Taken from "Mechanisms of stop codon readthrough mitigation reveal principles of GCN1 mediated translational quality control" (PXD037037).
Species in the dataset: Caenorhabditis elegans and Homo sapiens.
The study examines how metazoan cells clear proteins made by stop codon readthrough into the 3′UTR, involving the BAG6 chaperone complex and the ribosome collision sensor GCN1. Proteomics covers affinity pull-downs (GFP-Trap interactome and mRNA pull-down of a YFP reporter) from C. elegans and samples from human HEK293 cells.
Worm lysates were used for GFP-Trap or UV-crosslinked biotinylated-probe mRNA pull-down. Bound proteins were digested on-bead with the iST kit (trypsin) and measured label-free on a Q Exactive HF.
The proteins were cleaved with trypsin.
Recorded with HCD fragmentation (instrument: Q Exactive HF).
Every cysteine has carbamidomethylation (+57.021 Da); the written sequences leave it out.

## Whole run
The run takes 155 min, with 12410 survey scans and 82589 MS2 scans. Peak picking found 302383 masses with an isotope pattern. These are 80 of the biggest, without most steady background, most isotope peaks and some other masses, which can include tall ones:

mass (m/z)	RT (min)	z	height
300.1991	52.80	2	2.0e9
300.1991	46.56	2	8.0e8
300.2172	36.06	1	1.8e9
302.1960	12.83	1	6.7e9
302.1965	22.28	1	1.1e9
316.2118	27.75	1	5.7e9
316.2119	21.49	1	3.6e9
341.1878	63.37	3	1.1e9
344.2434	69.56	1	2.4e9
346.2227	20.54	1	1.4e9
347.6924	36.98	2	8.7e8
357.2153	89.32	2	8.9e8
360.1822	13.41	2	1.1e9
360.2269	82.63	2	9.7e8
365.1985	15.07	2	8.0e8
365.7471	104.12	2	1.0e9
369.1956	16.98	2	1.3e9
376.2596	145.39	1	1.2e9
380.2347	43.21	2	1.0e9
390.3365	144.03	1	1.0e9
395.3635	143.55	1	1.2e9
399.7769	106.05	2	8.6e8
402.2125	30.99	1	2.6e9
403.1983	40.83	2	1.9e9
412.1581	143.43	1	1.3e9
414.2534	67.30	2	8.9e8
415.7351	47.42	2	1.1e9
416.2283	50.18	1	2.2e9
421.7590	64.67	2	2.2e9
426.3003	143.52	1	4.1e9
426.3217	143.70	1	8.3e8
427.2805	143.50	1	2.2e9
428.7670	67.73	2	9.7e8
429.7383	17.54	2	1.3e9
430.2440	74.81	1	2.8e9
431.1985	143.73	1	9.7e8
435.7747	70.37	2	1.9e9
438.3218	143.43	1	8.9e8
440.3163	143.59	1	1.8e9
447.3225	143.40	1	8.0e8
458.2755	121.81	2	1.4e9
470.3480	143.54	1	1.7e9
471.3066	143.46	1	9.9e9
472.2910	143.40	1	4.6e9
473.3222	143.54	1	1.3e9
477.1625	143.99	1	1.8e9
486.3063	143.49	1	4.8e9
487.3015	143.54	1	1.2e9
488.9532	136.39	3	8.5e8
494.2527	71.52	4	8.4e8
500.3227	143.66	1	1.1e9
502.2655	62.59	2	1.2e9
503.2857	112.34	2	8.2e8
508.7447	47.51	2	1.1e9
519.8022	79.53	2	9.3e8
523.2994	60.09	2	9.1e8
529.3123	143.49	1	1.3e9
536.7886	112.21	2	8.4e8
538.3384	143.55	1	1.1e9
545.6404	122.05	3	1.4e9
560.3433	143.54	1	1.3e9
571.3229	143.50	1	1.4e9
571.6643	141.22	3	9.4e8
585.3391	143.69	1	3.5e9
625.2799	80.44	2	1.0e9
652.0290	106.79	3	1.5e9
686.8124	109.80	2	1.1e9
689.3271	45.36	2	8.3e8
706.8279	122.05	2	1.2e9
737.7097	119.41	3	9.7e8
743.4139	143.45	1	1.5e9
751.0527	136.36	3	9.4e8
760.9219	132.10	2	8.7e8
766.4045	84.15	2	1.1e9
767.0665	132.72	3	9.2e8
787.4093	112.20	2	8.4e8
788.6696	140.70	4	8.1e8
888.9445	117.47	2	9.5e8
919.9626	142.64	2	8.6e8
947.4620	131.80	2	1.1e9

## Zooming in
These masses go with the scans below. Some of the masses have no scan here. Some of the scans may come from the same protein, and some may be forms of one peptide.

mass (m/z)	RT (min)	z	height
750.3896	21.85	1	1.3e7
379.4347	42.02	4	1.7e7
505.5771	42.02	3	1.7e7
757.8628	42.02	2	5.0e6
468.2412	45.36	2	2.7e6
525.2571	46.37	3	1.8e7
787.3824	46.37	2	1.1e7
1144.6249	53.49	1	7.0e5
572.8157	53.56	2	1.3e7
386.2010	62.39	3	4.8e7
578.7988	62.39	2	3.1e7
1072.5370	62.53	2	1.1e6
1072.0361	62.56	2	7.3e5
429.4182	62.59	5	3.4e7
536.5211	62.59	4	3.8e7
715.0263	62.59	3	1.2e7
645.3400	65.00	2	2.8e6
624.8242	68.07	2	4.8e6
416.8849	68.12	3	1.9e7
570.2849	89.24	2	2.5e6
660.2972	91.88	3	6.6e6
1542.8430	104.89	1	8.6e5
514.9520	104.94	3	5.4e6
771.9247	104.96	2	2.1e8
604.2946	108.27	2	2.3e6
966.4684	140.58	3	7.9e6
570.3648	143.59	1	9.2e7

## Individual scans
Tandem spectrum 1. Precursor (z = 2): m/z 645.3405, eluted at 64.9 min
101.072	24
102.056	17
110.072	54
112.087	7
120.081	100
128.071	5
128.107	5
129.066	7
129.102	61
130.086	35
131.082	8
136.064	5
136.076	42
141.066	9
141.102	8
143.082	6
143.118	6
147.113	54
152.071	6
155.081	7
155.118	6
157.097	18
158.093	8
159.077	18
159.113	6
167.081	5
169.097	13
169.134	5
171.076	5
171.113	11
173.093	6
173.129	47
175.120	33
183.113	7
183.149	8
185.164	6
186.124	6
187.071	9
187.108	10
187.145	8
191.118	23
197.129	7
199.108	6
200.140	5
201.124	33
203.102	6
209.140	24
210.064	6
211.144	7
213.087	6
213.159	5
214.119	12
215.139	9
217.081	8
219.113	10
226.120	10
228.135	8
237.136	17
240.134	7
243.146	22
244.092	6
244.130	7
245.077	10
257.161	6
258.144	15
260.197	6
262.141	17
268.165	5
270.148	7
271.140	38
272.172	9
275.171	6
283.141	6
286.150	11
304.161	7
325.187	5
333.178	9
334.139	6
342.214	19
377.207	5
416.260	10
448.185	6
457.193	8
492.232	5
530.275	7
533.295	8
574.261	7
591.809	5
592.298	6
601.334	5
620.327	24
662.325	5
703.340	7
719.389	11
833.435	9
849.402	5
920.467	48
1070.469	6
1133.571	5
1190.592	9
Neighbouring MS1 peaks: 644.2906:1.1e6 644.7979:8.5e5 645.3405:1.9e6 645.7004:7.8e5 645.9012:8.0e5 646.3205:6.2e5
Peptide call: VGGGVSNVSSLADK (prob. 0.99)
Source protein: Cytochrome b-c1 complex subunit 1, mitochondrial (ucr-1, P98080)
Fragment matches:
147.113 y1
262.141 y2
333.178 y3
533.295 y5
620.327 y6
719.389 y7
833.435 y8
920.467 y9
1133.571 y12
1190.592 y13
157.097 b2
214.119 b3
271.140 b4
130.086 y1-NH3
244.130 y2-H2O
530.275 y11-NH3^2
129.102 a2
186.124 a3
243.146 a4

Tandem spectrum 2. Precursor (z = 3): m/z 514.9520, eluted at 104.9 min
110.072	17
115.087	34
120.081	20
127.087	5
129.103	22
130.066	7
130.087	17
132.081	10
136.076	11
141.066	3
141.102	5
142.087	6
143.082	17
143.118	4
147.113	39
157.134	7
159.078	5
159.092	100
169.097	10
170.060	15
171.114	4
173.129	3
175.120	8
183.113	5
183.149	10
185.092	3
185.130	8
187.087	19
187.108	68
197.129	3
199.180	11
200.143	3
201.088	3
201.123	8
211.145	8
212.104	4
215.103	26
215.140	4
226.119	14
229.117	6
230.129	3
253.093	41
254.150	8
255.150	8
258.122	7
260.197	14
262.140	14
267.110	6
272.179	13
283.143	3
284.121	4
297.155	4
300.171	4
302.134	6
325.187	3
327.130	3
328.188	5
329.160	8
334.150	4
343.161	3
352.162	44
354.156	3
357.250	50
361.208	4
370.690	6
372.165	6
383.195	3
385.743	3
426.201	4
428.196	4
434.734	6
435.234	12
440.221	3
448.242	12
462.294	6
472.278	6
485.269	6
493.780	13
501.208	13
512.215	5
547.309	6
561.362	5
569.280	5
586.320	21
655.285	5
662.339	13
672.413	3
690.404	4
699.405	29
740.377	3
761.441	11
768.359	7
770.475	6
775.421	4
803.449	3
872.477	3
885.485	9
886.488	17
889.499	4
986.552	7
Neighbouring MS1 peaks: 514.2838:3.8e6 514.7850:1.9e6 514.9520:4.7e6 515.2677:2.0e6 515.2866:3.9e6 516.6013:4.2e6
Peptide call: DVLASAPQAEVTTLK (prob. 0.99)
Source protein: Cytochrome b-c1 complex subunit 1, mitochondrial (ucr-1, P98080)
Fragment matches:
147.113 y1
260.197 y2
462.294 y4
561.362 y5
690.404 y6
761.441 y7
889.499 y8
986.552 y9
493.780 y9^2
215.103 b2
328.188 b3
129.103 y1-H2O
130.087 y1-NH3
272.179 y5-H2O^2
872.477 y8-NH3
485.269 y9-NH3^2
187.108 a2
297.155 int APQ
426.201 int PQAE
Looks chimeric with: AAWLNDPLK, 2+, precursor 514.28. Ions: b2 143.082, b3 329.160, y3 357.250, y4 472.278, y5 586.320, y6 699.405, y7 885.485

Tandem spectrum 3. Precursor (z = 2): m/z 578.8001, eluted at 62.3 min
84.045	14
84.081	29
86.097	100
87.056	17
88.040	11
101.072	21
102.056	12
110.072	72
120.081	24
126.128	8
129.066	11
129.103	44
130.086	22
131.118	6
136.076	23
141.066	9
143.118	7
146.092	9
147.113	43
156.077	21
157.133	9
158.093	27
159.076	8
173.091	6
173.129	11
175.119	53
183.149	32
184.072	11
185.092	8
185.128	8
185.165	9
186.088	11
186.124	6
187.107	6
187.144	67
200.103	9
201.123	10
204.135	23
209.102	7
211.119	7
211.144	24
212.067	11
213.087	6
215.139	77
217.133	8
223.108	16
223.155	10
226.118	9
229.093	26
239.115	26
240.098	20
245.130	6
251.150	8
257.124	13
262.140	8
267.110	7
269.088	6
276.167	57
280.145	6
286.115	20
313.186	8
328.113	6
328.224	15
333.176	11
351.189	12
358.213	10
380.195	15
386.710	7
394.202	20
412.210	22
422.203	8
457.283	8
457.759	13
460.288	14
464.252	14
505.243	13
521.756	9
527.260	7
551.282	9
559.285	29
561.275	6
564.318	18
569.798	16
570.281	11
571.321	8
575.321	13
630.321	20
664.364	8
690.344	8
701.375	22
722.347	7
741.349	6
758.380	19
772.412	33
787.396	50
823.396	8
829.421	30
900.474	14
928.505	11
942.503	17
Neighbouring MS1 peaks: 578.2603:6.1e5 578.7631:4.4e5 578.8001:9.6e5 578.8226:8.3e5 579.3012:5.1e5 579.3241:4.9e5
Peptide call: NNGVAHFLER (prob. 0.98)
Source protein: Cytochrome b-c1 complex subunit 1, mitochondrial (ucr-1, P98080)
Fragment matches:
175.119 y1
564.318 y4
701.375 y5
351.189 y5^2
772.412 y6
386.710 y6^2
928.505 y8
229.093 b2
286.115 b3
158.093 y1-NH3
212.067 b2-NH3
269.088 b3-NH3
87.056 a1
569.798 prec-H2O^2
570.281 prec-NH3^2
527.260 int HFLE
84.045 immonium E-H2O
86.097 immonium L/I
102.056 immonium E
110.072 immonium H
120.081 immonium F
Looks chimeric with: IEHILSPYGK, 2+, precursor 578.82. Ions: y1 147.113, y2 204.135, b3 380.195, y4 464.252, y5 551.282, y6 664.364

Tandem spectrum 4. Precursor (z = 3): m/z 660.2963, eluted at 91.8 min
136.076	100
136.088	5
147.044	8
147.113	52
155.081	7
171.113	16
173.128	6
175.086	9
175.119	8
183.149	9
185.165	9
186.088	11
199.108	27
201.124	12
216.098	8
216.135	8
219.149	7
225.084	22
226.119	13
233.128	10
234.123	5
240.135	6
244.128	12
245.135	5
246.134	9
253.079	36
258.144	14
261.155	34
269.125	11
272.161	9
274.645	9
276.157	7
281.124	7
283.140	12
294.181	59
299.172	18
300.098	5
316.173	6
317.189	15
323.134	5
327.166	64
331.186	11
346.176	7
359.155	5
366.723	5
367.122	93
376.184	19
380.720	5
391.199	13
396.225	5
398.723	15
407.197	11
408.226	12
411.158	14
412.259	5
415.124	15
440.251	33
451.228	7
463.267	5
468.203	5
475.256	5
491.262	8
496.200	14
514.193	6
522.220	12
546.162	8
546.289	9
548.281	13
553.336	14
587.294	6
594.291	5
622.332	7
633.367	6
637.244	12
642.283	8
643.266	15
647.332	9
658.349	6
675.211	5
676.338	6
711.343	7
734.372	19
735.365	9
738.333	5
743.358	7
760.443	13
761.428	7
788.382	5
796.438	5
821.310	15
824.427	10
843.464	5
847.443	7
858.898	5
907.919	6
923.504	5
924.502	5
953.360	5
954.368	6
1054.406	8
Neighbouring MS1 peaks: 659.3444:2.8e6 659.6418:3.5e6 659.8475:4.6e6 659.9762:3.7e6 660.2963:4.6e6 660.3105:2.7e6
Peptide call: no peptide assigned

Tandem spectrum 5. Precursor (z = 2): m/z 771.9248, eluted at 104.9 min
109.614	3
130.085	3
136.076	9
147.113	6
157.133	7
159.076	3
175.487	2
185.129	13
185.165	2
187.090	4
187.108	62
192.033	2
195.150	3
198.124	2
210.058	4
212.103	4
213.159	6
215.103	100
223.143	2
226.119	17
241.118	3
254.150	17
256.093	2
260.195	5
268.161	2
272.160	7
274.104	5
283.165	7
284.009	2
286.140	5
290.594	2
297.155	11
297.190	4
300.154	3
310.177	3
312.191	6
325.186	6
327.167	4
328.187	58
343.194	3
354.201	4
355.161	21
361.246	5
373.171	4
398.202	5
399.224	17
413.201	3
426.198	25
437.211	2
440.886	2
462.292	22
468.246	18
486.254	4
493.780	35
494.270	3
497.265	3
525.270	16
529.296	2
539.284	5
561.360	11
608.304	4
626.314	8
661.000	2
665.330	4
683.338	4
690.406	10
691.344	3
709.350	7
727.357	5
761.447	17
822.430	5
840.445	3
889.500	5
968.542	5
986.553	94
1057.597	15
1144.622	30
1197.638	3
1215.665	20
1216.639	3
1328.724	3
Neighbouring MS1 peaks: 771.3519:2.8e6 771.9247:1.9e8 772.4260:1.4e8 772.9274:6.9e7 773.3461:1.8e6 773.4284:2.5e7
The same neutral mass as scan 2, in a different charge state and at about the same time. Recurring here: that scan's y2, y4, y5, y6, y7, y8, y9 and y9^2.
Peptide call: DVLASAPQAEVTTLK (prob. 0.99)
Source protein: Cytochrome b-c1 complex subunit 1, mitochondrial (ucr-1, P98080)
Fragment matches:
147.113 y1
260.195 y2
361.246 y3
462.292 y4
561.360 y5
690.406 y6
761.447 y7
889.500 y8
986.553 y9
493.780 y9^2
1057.597 y10
529.296 y10^2
1144.622 y11
1215.665 y12
215.103 b2
328.187 b3
399.224 b4
486.254 b5
130.085 y1-NH3
968.542 y9-H2O
1197.638 y12-H2O
310.177 b3-H2O
468.246 b5-H2O
539.284 b6-H2O
187.108 a2
157.133 int LA-CO
159.076 int AS
185.129 int LA
185.165 int VL-CO
198.124 int PQ-CO
213.159 int VL
226.119 int PQ
254.150 int LAS-H2O
272.160 int LAS
297.155 int APQ
300.154 int AEV
327.167 int ASAP
426.198 int PQAE
525.270 int PQAEV
626.314 int PQAEVT

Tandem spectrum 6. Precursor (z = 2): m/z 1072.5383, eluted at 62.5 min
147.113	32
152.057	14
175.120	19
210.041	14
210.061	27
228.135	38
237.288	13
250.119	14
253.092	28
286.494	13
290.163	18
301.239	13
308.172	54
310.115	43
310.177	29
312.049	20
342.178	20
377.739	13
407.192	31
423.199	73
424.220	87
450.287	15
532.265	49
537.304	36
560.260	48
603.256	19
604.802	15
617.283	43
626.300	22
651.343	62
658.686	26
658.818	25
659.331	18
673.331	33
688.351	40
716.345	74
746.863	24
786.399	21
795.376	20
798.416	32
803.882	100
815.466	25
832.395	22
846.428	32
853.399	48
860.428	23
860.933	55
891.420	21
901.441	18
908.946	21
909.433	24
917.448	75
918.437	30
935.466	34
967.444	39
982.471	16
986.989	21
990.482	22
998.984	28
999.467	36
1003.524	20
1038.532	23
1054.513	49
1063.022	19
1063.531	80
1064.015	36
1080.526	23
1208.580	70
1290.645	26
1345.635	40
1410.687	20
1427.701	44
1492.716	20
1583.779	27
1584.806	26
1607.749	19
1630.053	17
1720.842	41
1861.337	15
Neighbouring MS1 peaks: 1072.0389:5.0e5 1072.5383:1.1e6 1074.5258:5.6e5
Peptide call: IGHDHGVHNLQHFNINYK at M+1 (prob. 0.99)
Source protein: Cytochrome b-c1 complex subunit 1, mitochondrial (ucr-1, P98080)
Fragment matches:
147.113 y1
310.177 y2
424.220 y3
537.304 y4
651.343 y5
798.416 y6
935.466 y7
1063.531 y8
1290.645 y10
1427.701 y11
1583.779 y13
1720.842 y14
860.933 y14^2
918.437 y15^2
986.989 y16^2
308.172 b3
423.199 b4
560.260 b5
617.283 b6
716.345 b7
853.399 b8
967.444 b9
1080.526 b10
1208.580 b11
604.802 b11^2
1345.635 b12
673.331 b12^2
1492.716 b13
746.863 b13^2
803.882 b14^2
860.428 b15^2
917.448 b16^2
998.984 b17^2
407.192 y3-NH3
1410.687 y11-NH3
909.433 y15-H2O^2
290.163 b3-H2O
532.265 b10-NH3^2
795.376 b14-NH3^2
908.946 b16-NH3^2
990.482 b17-NH3^2
688.351 a7
1063.022 prec-H2O^2
228.135 int NL
253.092 int HD
310.115 int GHD
342.178 int NIN

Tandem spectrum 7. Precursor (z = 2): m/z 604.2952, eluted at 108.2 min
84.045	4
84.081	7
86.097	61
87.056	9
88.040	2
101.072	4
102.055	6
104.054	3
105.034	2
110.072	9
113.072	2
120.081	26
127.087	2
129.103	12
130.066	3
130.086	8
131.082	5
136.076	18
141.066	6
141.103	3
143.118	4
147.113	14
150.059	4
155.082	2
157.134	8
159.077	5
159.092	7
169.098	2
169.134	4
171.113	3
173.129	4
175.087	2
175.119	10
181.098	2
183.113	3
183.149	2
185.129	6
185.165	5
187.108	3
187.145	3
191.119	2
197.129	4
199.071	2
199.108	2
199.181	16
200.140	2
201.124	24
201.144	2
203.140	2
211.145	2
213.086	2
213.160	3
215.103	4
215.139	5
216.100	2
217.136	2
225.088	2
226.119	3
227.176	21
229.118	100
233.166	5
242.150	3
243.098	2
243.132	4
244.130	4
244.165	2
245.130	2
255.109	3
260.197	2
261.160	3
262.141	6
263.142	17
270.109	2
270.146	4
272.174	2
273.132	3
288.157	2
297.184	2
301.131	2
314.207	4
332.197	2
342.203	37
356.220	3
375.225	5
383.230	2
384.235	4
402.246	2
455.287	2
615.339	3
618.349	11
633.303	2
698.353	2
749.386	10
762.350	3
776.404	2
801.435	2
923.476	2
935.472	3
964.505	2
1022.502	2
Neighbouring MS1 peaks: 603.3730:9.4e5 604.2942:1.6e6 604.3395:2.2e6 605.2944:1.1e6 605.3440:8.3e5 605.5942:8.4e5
Peptide call: GTNWMGSVLDK (prob. 0.99)
Source protein: NADAR domain-containing protein (CELE_T24A6.7, O61936)
Fragment matches:
147.113 y1
262.141 y2
375.225 y3
618.349 y6
749.386 y7
935.472 y8
159.077 b2
129.103 y1-H2O
130.086 y1-NH3
244.130 y2-H2O
141.066 b2-H2O
255.109 b3-H2O
131.082 a2
84.081 immonium K-NH3
86.097 immonium L/I
87.056 immonium N
88.040 immonium D
104.054 immonium M
159.092 immonium W

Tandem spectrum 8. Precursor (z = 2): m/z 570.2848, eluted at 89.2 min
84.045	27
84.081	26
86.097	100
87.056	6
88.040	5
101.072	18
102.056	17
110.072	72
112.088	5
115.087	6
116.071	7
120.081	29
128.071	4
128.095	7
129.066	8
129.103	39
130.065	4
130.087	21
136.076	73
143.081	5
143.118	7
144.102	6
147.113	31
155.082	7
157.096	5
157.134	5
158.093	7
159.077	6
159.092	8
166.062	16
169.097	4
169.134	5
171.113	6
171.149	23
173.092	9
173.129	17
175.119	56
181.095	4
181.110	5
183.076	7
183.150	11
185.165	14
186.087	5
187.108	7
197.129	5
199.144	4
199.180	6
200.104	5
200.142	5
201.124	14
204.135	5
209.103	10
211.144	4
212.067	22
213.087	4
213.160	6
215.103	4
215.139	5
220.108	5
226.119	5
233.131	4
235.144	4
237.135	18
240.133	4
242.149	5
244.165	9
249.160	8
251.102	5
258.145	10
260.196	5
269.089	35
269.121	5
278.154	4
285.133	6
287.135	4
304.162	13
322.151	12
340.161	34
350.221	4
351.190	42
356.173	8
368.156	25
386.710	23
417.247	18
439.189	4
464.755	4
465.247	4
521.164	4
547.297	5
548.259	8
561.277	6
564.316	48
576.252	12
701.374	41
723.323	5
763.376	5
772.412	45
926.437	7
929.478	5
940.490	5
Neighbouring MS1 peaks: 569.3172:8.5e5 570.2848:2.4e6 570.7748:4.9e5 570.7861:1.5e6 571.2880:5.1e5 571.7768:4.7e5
Peptide call: NN(-17.03)GVAHFLER (prob. 0.35); else N(-17.03)NGVAHFLER (prob. 0.35); else something else (prob. 0.30)
The site of the modification is ambiguous.
Source protein: Cytochrome b-c1 complex subunit 1, mitochondrial (ucr-1, P98080), if the peptide is right
Fragment matches for the first candidate:
175.119 y1
304.162 y2
417.247 y3
564.316 y4
701.374 y5
351.190 y5^2
772.412 y6
386.710 y6^2
464.755 y8^2
212.067 b2
269.089 b3
368.156 b4
576.252 b6
723.323 b7
158.093 y1-NH3
287.135 y2-NH3
87.056 a1
340.161 a4
548.259 a6
561.277 prec-H2O^2
129.103 int GV-CO
143.118 int VA-CO
157.096 int GV
171.113 int VA
181.110 int AH-CO
209.103 int AH
285.133 int HF
356.173 int AHF
84.045 immonium E-H2O
86.097 immonium L/I
102.056 immonium E
110.072 immonium H
112.088 immonium R-NH3
120.081 immonium F

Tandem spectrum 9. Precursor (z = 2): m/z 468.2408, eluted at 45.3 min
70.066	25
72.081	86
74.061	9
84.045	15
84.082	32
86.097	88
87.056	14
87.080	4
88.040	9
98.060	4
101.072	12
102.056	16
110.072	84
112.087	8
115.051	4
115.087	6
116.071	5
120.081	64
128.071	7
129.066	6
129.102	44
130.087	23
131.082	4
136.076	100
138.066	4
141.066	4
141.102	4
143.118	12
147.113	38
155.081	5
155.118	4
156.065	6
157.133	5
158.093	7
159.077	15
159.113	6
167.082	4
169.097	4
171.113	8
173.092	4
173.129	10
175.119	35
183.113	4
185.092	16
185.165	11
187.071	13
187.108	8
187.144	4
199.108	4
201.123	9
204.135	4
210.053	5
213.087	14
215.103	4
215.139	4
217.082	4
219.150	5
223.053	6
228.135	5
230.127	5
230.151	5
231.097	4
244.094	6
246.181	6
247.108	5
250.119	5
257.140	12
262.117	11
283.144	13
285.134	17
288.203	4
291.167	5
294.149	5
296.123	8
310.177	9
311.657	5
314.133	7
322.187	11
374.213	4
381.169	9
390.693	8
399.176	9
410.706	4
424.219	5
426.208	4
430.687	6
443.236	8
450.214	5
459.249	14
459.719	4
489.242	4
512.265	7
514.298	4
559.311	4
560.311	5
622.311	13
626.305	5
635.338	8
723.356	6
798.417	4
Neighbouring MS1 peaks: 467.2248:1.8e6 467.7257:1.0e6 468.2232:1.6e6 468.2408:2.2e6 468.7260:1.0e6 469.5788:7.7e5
Peptide call: HFNINYK (prob. 0.80); else something else (prob. 0.20)
Source protein: Cytochrome b-c1 complex subunit 1, mitochondrial (ucr-1, P98080), if the peptide is right
Fragment matches:
147.113 y1
310.177 y2
424.219 y3
798.417 y6
285.134 b2
399.176 b3
512.265 b4
626.305 b5
129.102 y1-H2O
130.087 y1-NH3
381.169 b3-H2O
257.140 a2
489.242 int FNIN
84.082 immonium K-NH3
86.097 immonium L/I
87.056 immonium N
110.072 immonium H
120.081 immonium F
136.076 immonium Y

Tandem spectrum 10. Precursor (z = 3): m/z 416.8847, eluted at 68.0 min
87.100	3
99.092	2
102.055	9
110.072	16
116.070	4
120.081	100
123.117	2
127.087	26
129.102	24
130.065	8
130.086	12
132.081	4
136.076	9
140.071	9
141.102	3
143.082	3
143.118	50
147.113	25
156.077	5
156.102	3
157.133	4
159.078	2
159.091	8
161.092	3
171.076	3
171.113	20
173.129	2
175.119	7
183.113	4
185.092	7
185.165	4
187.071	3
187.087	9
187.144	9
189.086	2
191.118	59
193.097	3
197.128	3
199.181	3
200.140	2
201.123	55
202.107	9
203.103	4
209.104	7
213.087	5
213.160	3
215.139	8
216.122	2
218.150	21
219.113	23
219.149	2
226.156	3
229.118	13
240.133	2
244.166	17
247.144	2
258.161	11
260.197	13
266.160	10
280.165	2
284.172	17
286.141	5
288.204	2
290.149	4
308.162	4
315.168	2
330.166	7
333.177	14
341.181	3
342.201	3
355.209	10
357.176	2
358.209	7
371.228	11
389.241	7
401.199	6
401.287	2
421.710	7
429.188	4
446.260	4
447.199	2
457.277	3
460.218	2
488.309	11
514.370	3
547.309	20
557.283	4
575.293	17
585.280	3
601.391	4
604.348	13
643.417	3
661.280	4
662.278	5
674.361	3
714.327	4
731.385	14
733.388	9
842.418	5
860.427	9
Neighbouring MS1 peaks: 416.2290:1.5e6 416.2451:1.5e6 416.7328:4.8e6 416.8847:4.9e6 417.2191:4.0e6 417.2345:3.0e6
Peptide call: AFAVEGVGYAHK (prob. 0.99)
Source protein: Cytochrome b-c1 complex subunit 1, mitochondrial (ucr-1, P98080)
Fragment matches:
147.113 y1
284.172 y2
355.209 y3
860.427 y8
219.113 b2
290.149 b3
129.102 y1-H2O
130.086 y1-NH3
266.160 y2-H2O
842.418 y8-H2O
421.710 y8-H2O^2
191.118 a2
286.141 int VEG
357.176 int AVEG
429.188 int GYAH
102.055 immonium E
110.072 immonium H
120.081 immonium F
136.076 immonium Y

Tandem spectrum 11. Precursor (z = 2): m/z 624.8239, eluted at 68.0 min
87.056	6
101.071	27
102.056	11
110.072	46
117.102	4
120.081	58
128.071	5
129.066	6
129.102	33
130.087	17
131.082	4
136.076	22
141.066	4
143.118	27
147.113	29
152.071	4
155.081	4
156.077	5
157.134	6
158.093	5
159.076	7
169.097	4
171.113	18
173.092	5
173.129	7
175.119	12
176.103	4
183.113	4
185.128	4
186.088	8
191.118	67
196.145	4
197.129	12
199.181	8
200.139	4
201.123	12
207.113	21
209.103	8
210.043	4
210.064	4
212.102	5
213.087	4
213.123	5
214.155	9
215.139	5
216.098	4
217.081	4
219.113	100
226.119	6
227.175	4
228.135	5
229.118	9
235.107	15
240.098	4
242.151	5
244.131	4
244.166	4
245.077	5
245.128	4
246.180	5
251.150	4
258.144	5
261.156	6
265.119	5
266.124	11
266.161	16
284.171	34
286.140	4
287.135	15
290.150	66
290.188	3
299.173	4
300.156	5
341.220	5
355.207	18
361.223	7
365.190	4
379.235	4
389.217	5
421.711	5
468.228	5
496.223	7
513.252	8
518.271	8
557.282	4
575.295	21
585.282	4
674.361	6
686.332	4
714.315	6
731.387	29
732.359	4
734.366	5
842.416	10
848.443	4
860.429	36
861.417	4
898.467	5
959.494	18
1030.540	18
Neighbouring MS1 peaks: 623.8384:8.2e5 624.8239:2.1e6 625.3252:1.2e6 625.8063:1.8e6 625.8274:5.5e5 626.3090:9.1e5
Same neutral mass as scan 10, in a different charge state and at about the same time. The peaks in common include that scan's b2, b3, y1, y2, y3 and y8.
Peptide call: AFAVEGVGYAHK (prob. 0.99)
Source protein: Cytochrome b-c1 complex subunit 1, mitochondrial (ucr-1, P98080)
Fragment matches:
147.113 y1
284.171 y2
355.207 y3
518.271 y4
575.295 y5
860.429 y8
959.494 y9
1030.540 y10
219.113 b2
290.150 b3
389.217 b4
674.361 b7
129.102 y1-H2O
130.087 y1-NH3
266.161 y2-H2O
842.416 y8-H2O
421.711 y8-H2O^2
557.282 b6-H2O
191.118 a2
361.223 a4
143.118 int AV-CO
171.113 int AV
201.123 int VE-CO
207.113 int YA-CO
209.103 int AH
229.118 int VE
235.107 int YA
286.140 int VEG
300.156 int AVE
102.056 immonium E
110.072 immonium H
120.081 immonium F
136.076 immonium Y

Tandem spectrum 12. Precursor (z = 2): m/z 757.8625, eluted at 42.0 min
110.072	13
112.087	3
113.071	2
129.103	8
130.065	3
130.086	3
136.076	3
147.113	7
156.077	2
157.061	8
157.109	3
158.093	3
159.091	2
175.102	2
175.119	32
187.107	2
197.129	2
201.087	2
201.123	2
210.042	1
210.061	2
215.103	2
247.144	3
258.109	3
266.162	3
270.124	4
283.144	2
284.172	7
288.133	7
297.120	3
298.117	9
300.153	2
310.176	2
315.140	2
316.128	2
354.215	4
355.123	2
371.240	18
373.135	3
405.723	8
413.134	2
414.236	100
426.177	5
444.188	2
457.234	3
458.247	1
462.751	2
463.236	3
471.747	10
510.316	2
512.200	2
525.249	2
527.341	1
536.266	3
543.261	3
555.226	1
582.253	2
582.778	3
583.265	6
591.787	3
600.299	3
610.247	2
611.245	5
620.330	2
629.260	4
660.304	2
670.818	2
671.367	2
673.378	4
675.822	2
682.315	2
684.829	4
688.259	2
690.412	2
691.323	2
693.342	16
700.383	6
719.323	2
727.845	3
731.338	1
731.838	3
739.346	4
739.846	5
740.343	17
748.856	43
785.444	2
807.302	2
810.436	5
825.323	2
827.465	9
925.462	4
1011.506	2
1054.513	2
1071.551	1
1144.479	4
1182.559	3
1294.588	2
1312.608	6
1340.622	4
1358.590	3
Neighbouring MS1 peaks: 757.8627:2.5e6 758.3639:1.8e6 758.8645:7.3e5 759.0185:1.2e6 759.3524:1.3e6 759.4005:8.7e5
Peptide call: EWQEDHYRPVR (prob. 0.99)
Source protein: Cytochrome b-c1 complex subunit 1, mitochondrial (ucr-1, P98080)
Fragment matches:
175.119 y1
371.240 y3
527.341 y4
690.412 y5
827.465 y6
414.236 y6^2
471.747 y7^2
1071.551 y8
536.266 y8^2
600.299 y9^2
693.342 y10^2
316.128 b2
444.188 b3
688.259 b5
825.323 b6
1144.479 b8
1340.622 b10
157.109 y1-H2O
158.093 y1-NH3
354.215 y3-NH3
510.316 y4-NH3
673.378 y5-NH3
810.436 y6-NH3
405.723 y6-NH3^2
925.462 y7-NH3
462.751 y7-H2O^2
463.236 y7-NH3^2
1054.513 y8-NH3
1182.559 y9-NH3
591.787 y9-NH3^2
684.829 y10-NH3^2
298.117 b2-H2O
426.177 b3-H2O
555.226 b4-H2O
807.302 b6-H2O
288.133 a2
1312.608 a10
748.856 prec-H2O^2
197.129 int PV
258.109 int QE
355.123 int QED-H2O
373.135 int QED
457.234 int HYR
110.072 immonium H
112.087 immonium R-NH3
136.076 immonium Y
159.091 immonium W

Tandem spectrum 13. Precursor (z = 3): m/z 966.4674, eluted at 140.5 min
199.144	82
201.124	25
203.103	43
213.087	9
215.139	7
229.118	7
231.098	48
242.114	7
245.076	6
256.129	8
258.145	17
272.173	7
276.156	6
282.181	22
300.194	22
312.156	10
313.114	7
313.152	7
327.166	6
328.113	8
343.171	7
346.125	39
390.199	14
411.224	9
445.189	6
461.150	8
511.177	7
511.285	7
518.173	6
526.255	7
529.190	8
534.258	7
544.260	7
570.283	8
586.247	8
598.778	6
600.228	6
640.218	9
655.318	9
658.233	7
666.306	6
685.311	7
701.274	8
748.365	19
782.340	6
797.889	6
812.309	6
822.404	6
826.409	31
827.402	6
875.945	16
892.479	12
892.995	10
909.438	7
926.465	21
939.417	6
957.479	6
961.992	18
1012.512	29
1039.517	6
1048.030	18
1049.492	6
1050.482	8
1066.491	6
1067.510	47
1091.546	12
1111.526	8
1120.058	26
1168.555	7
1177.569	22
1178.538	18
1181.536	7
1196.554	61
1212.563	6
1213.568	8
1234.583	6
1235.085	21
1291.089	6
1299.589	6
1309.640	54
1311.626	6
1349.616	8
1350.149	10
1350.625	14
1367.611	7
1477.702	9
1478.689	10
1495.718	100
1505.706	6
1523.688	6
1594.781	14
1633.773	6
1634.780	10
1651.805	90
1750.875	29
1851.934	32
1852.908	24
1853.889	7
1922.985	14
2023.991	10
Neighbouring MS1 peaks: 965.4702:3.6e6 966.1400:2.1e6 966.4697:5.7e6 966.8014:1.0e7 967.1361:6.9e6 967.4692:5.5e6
Peptide call: VVTEDN(+0.98)GSATATVGVWIETGSRFENEK (prob. 0.99)
Source protein: Cytochrome b-c1 complex subunit 1, mitochondrial (ucr-1, P98080)
Fragment matches:
276.156 y2
390.199 y3
666.306 y5
822.404 y6
909.438 y7
1067.510 y9
534.258 y9^2
1196.554 y10
598.778 y10^2
1309.640 y11
655.318 y11^2
1495.718 y12
748.365 y12^2
1594.781 y13
797.889 y13^2
1651.805 y14
826.409 y14^2
1750.875 y15
875.945 y15^2
1851.934 y16
926.465 y16^2
1922.985 y17
961.992 y17^2
2023.991 y18
1012.512 y18^2
1048.030 y19^2
1091.546 y20^2
1120.058 y21^2
1177.569 y22^2
1235.085 y23^2
1299.589 y24^2
1350.149 y25^2
199.144 b2
300.194 b3
544.260 b5
1311.626 b25^2
258.145 y2-H2O
1049.492 y9-H2O
1050.482 y9-NH3
1178.538 y10-H2O
1477.702 y12-H2O
1478.689 y12-NH3
1633.773 y14-H2O
1634.780 y14-NH3
1039.517 y19-NH3^2
1111.526 y21-NH3^2
1168.555 y22-H2O^2
1291.089 y24-NH3^2
282.181 b3-H2O
411.224 b4-H2O
526.255 b5-H2O
1367.611 b26-NH3^2
201.124 int VT
203.103 int TE-CO
213.087 int TE-H2O
231.098 int TE
245.076 int ED
328.113 int TED-H2O
346.125 int TED
461.150 int TEDN(+0.98)

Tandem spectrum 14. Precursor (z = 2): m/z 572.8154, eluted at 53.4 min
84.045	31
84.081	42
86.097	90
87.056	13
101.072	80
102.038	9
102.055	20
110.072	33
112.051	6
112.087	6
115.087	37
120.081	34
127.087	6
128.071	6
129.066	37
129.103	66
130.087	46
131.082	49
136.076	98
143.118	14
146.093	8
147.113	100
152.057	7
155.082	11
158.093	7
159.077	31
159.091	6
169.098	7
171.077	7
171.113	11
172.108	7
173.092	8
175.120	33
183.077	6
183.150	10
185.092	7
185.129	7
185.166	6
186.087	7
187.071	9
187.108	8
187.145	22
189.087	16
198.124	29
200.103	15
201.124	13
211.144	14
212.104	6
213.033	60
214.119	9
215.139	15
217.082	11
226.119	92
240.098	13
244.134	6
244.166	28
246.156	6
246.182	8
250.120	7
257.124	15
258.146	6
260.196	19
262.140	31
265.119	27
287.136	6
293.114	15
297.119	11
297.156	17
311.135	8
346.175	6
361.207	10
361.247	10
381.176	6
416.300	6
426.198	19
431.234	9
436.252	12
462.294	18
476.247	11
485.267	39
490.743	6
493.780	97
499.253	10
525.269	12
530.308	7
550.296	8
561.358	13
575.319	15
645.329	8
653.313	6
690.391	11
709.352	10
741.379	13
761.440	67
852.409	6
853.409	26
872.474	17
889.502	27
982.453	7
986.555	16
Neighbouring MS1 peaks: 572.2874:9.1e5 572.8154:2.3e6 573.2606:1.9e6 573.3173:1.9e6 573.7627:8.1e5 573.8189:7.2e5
Compared with scan 2, this peptide measures about 398.22 Da lighter. The peaks in common include that scan's y1, y2, y4, y5, y7, y8, y9 and y9^2.
Peptide call: SAPQAEVTTLK (prob. 0.99)
Source protein: Cytochrome b-c1 complex subunit 1, mitochondrial (ucr-1, P98080)
Fragment matches:
147.113 y1
260.196 y2
361.247 y3
462.294 y4
561.358 y5
761.440 y7
889.502 y8
986.555 y9
493.780 y9^2
159.077 b2
129.103 y1-H2O
130.087 y1-NH3
872.474 y8-NH3
436.252 y8-H2O^2
485.267 y9-NH3^2
131.082 a2
297.156 int APQ
426.198 int PQAE
525.269 int PQAEV
84.045 immonium E-H2O
84.081 immonium K-NH3
86.097 immonium L/I
101.072 immonium Q
102.055 immonium E

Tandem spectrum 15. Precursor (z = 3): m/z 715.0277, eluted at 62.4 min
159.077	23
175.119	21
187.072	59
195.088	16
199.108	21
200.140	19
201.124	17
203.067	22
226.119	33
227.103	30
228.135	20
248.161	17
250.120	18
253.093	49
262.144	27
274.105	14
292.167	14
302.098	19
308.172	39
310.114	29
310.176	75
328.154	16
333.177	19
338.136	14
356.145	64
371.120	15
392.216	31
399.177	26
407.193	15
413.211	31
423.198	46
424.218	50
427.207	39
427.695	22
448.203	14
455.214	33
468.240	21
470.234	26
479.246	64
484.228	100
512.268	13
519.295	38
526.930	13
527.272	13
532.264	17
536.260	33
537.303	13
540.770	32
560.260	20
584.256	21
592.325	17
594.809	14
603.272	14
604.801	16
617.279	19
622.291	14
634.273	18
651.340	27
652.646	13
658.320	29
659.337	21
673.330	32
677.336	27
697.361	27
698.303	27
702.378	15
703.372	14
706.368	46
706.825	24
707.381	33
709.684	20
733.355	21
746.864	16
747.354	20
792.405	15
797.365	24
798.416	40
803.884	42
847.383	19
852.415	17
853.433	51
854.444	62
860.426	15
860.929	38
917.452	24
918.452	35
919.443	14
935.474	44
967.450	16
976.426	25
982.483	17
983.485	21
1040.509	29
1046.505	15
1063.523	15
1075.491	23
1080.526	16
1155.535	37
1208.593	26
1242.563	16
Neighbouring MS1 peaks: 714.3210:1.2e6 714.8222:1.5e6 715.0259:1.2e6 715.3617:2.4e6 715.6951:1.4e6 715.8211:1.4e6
Peptide call: IGHDHGVHNLQHFNINYK (prob. 0.99)
Source protein: Cytochrome b-c1 complex subunit 1, mitochondrial (ucr-1, P98080)
Fragment matches:
310.176 y2
424.218 y3
537.303 y4
651.340 y5
798.416 y6
935.474 y7
468.240 y7^2
1063.523 y8
532.264 y8^2
792.405 y13^2
860.929 y14^2
918.452 y15^2
658.320 y16^3
308.172 b3
423.198 b4
560.260 b5
617.279 b6
427.207 b8^2
967.450 b9
484.228 b9^2
1080.526 b10
540.770 b10^2
1208.593 b11
604.801 b11^2
673.330 b12^2
746.864 b13^2
803.884 b14^2
860.426 b15^2
917.452 b16^2
292.167 y2-H2O
407.193 y3-NH3
519.295 y4-H2O
1046.505 y8-NH3
852.415 y14-NH3^2
310.114 int GHD
399.177 int HFN

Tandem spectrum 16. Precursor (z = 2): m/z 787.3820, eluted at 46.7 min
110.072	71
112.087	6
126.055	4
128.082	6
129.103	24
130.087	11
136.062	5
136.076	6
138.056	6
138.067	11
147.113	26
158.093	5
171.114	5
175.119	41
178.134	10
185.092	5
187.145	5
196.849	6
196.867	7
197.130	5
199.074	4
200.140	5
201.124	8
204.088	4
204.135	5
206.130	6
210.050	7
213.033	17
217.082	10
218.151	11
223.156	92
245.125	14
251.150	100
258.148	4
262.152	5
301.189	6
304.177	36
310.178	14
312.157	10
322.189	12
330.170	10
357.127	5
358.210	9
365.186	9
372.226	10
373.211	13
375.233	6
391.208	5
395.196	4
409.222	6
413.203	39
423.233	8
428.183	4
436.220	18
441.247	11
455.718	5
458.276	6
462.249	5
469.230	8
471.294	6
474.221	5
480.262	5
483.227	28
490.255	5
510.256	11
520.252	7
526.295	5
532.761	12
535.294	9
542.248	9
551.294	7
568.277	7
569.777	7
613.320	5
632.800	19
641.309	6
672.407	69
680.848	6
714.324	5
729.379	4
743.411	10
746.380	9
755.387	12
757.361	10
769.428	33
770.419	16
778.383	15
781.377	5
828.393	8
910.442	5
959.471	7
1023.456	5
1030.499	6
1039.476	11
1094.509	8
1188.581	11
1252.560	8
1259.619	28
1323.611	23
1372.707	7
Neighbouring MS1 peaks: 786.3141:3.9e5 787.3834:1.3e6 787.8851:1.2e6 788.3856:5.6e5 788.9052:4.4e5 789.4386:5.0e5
Peptide call: HLASAATEEEVAM(+15.99)AK (prob. 0.99)
Source protein: Cytochrome b-c1 complex subunit 1, mitochondrial (ucr-1, P98080)
Fragment matches:
147.113 y1
218.151 y2
365.186 y3
436.220 y4
535.294 y5
1023.456 y9
1094.509 y10
1252.560 y12
1323.611 y13
251.150 b2
322.189 b3
409.222 b4
480.262 b5
551.294 b6
781.377 b8
910.442 b9
455.718 b9^2
1039.476 b10
569.777 b11^2
714.324 b14^2
129.103 y1-H2O
130.087 y1-NH3
200.140 y2-H2O
201.124 y2-NH3
301.189 y3-CH4SO
372.226 y4-CH4SO
471.294 y5-CH4SO
729.379 y7-CH4SO
959.471 y9-CH4SO
1188.581 y12-CH4SO
1259.619 y13-CH4SO
1372.707 y14-CH4SO
304.177 b3-H2O
391.208 b4-H2O
462.249 b5-H2O
223.156 a2
755.387 prec-CH4SO^2
778.383 prec-H2O^2
171.114 int VA
110.072 immonium H

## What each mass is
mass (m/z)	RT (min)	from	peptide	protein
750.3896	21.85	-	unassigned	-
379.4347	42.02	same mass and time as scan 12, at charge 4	EWQEDHYRPVR	ucr-1
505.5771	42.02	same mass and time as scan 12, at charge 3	EWQEDHYRPVR	ucr-1
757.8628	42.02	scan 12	EWQEDHYRPVR	ucr-1
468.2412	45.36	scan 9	HFNINYK (uncertain)	ucr-1, if the peptide is right
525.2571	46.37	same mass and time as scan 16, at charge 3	HLASAATEEEVAM(+15.99)AK	ucr-1
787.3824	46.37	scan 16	HLASAATEEEVAM(+15.99)AK	ucr-1
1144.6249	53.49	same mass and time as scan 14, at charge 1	SAPQAEVTTLK	ucr-1
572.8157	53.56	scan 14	SAPQAEVTTLK	ucr-1
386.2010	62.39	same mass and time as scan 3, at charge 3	NNGVAHFLER	ucr-1
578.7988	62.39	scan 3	NNGVAHFLER	ucr-1
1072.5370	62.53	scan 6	IGHDHGVHNLQHFNINYK at M+1	ucr-1
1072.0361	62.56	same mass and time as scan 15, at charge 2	IGHDHGVHNLQHFNINYK	ucr-1
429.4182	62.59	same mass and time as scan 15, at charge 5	IGHDHGVHNLQHFNINYK	ucr-1
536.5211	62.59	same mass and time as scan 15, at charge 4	IGHDHGVHNLQHFNINYK	ucr-1
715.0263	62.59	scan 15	IGHDHGVHNLQHFNINYK	ucr-1
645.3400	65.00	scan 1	VGGGVSNVSSLADK	ucr-1
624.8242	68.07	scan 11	AFAVEGVGYAHK	ucr-1
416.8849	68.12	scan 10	AFAVEGVGYAHK	ucr-1
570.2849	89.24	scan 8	NN(-17.03)GVAHFLER (only a guess)	ucr-1, if the peptide is right
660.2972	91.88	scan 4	unassigned	-
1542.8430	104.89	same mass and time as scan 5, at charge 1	DVLASAPQAEVTTLK	ucr-1
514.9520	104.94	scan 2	DVLASAPQAEVTTLK	ucr-1
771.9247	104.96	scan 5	DVLASAPQAEVTTLK	ucr-1
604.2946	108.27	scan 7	GTNWMGSVLDK	NADAR domain-containing protein (O61936)
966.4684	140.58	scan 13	VVTEDN(+0.98)GSATATVGVWIETGSRFENEK	ucr-1
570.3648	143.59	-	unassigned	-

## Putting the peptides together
- Scans 1, 2, 3, 5, 6, 10, 11, 12, 13, 14, 15 and 16: 9 peptides of Cytochrome b-c1 complex subunit 1, mitochondrial (ucr-1, P98080). These scans cover residues 30-44, 49-85, 208-218, 224-237, 276-287, 320-337 and 369-383 of its 471 residues. Scans 8 and 9 may belong here too.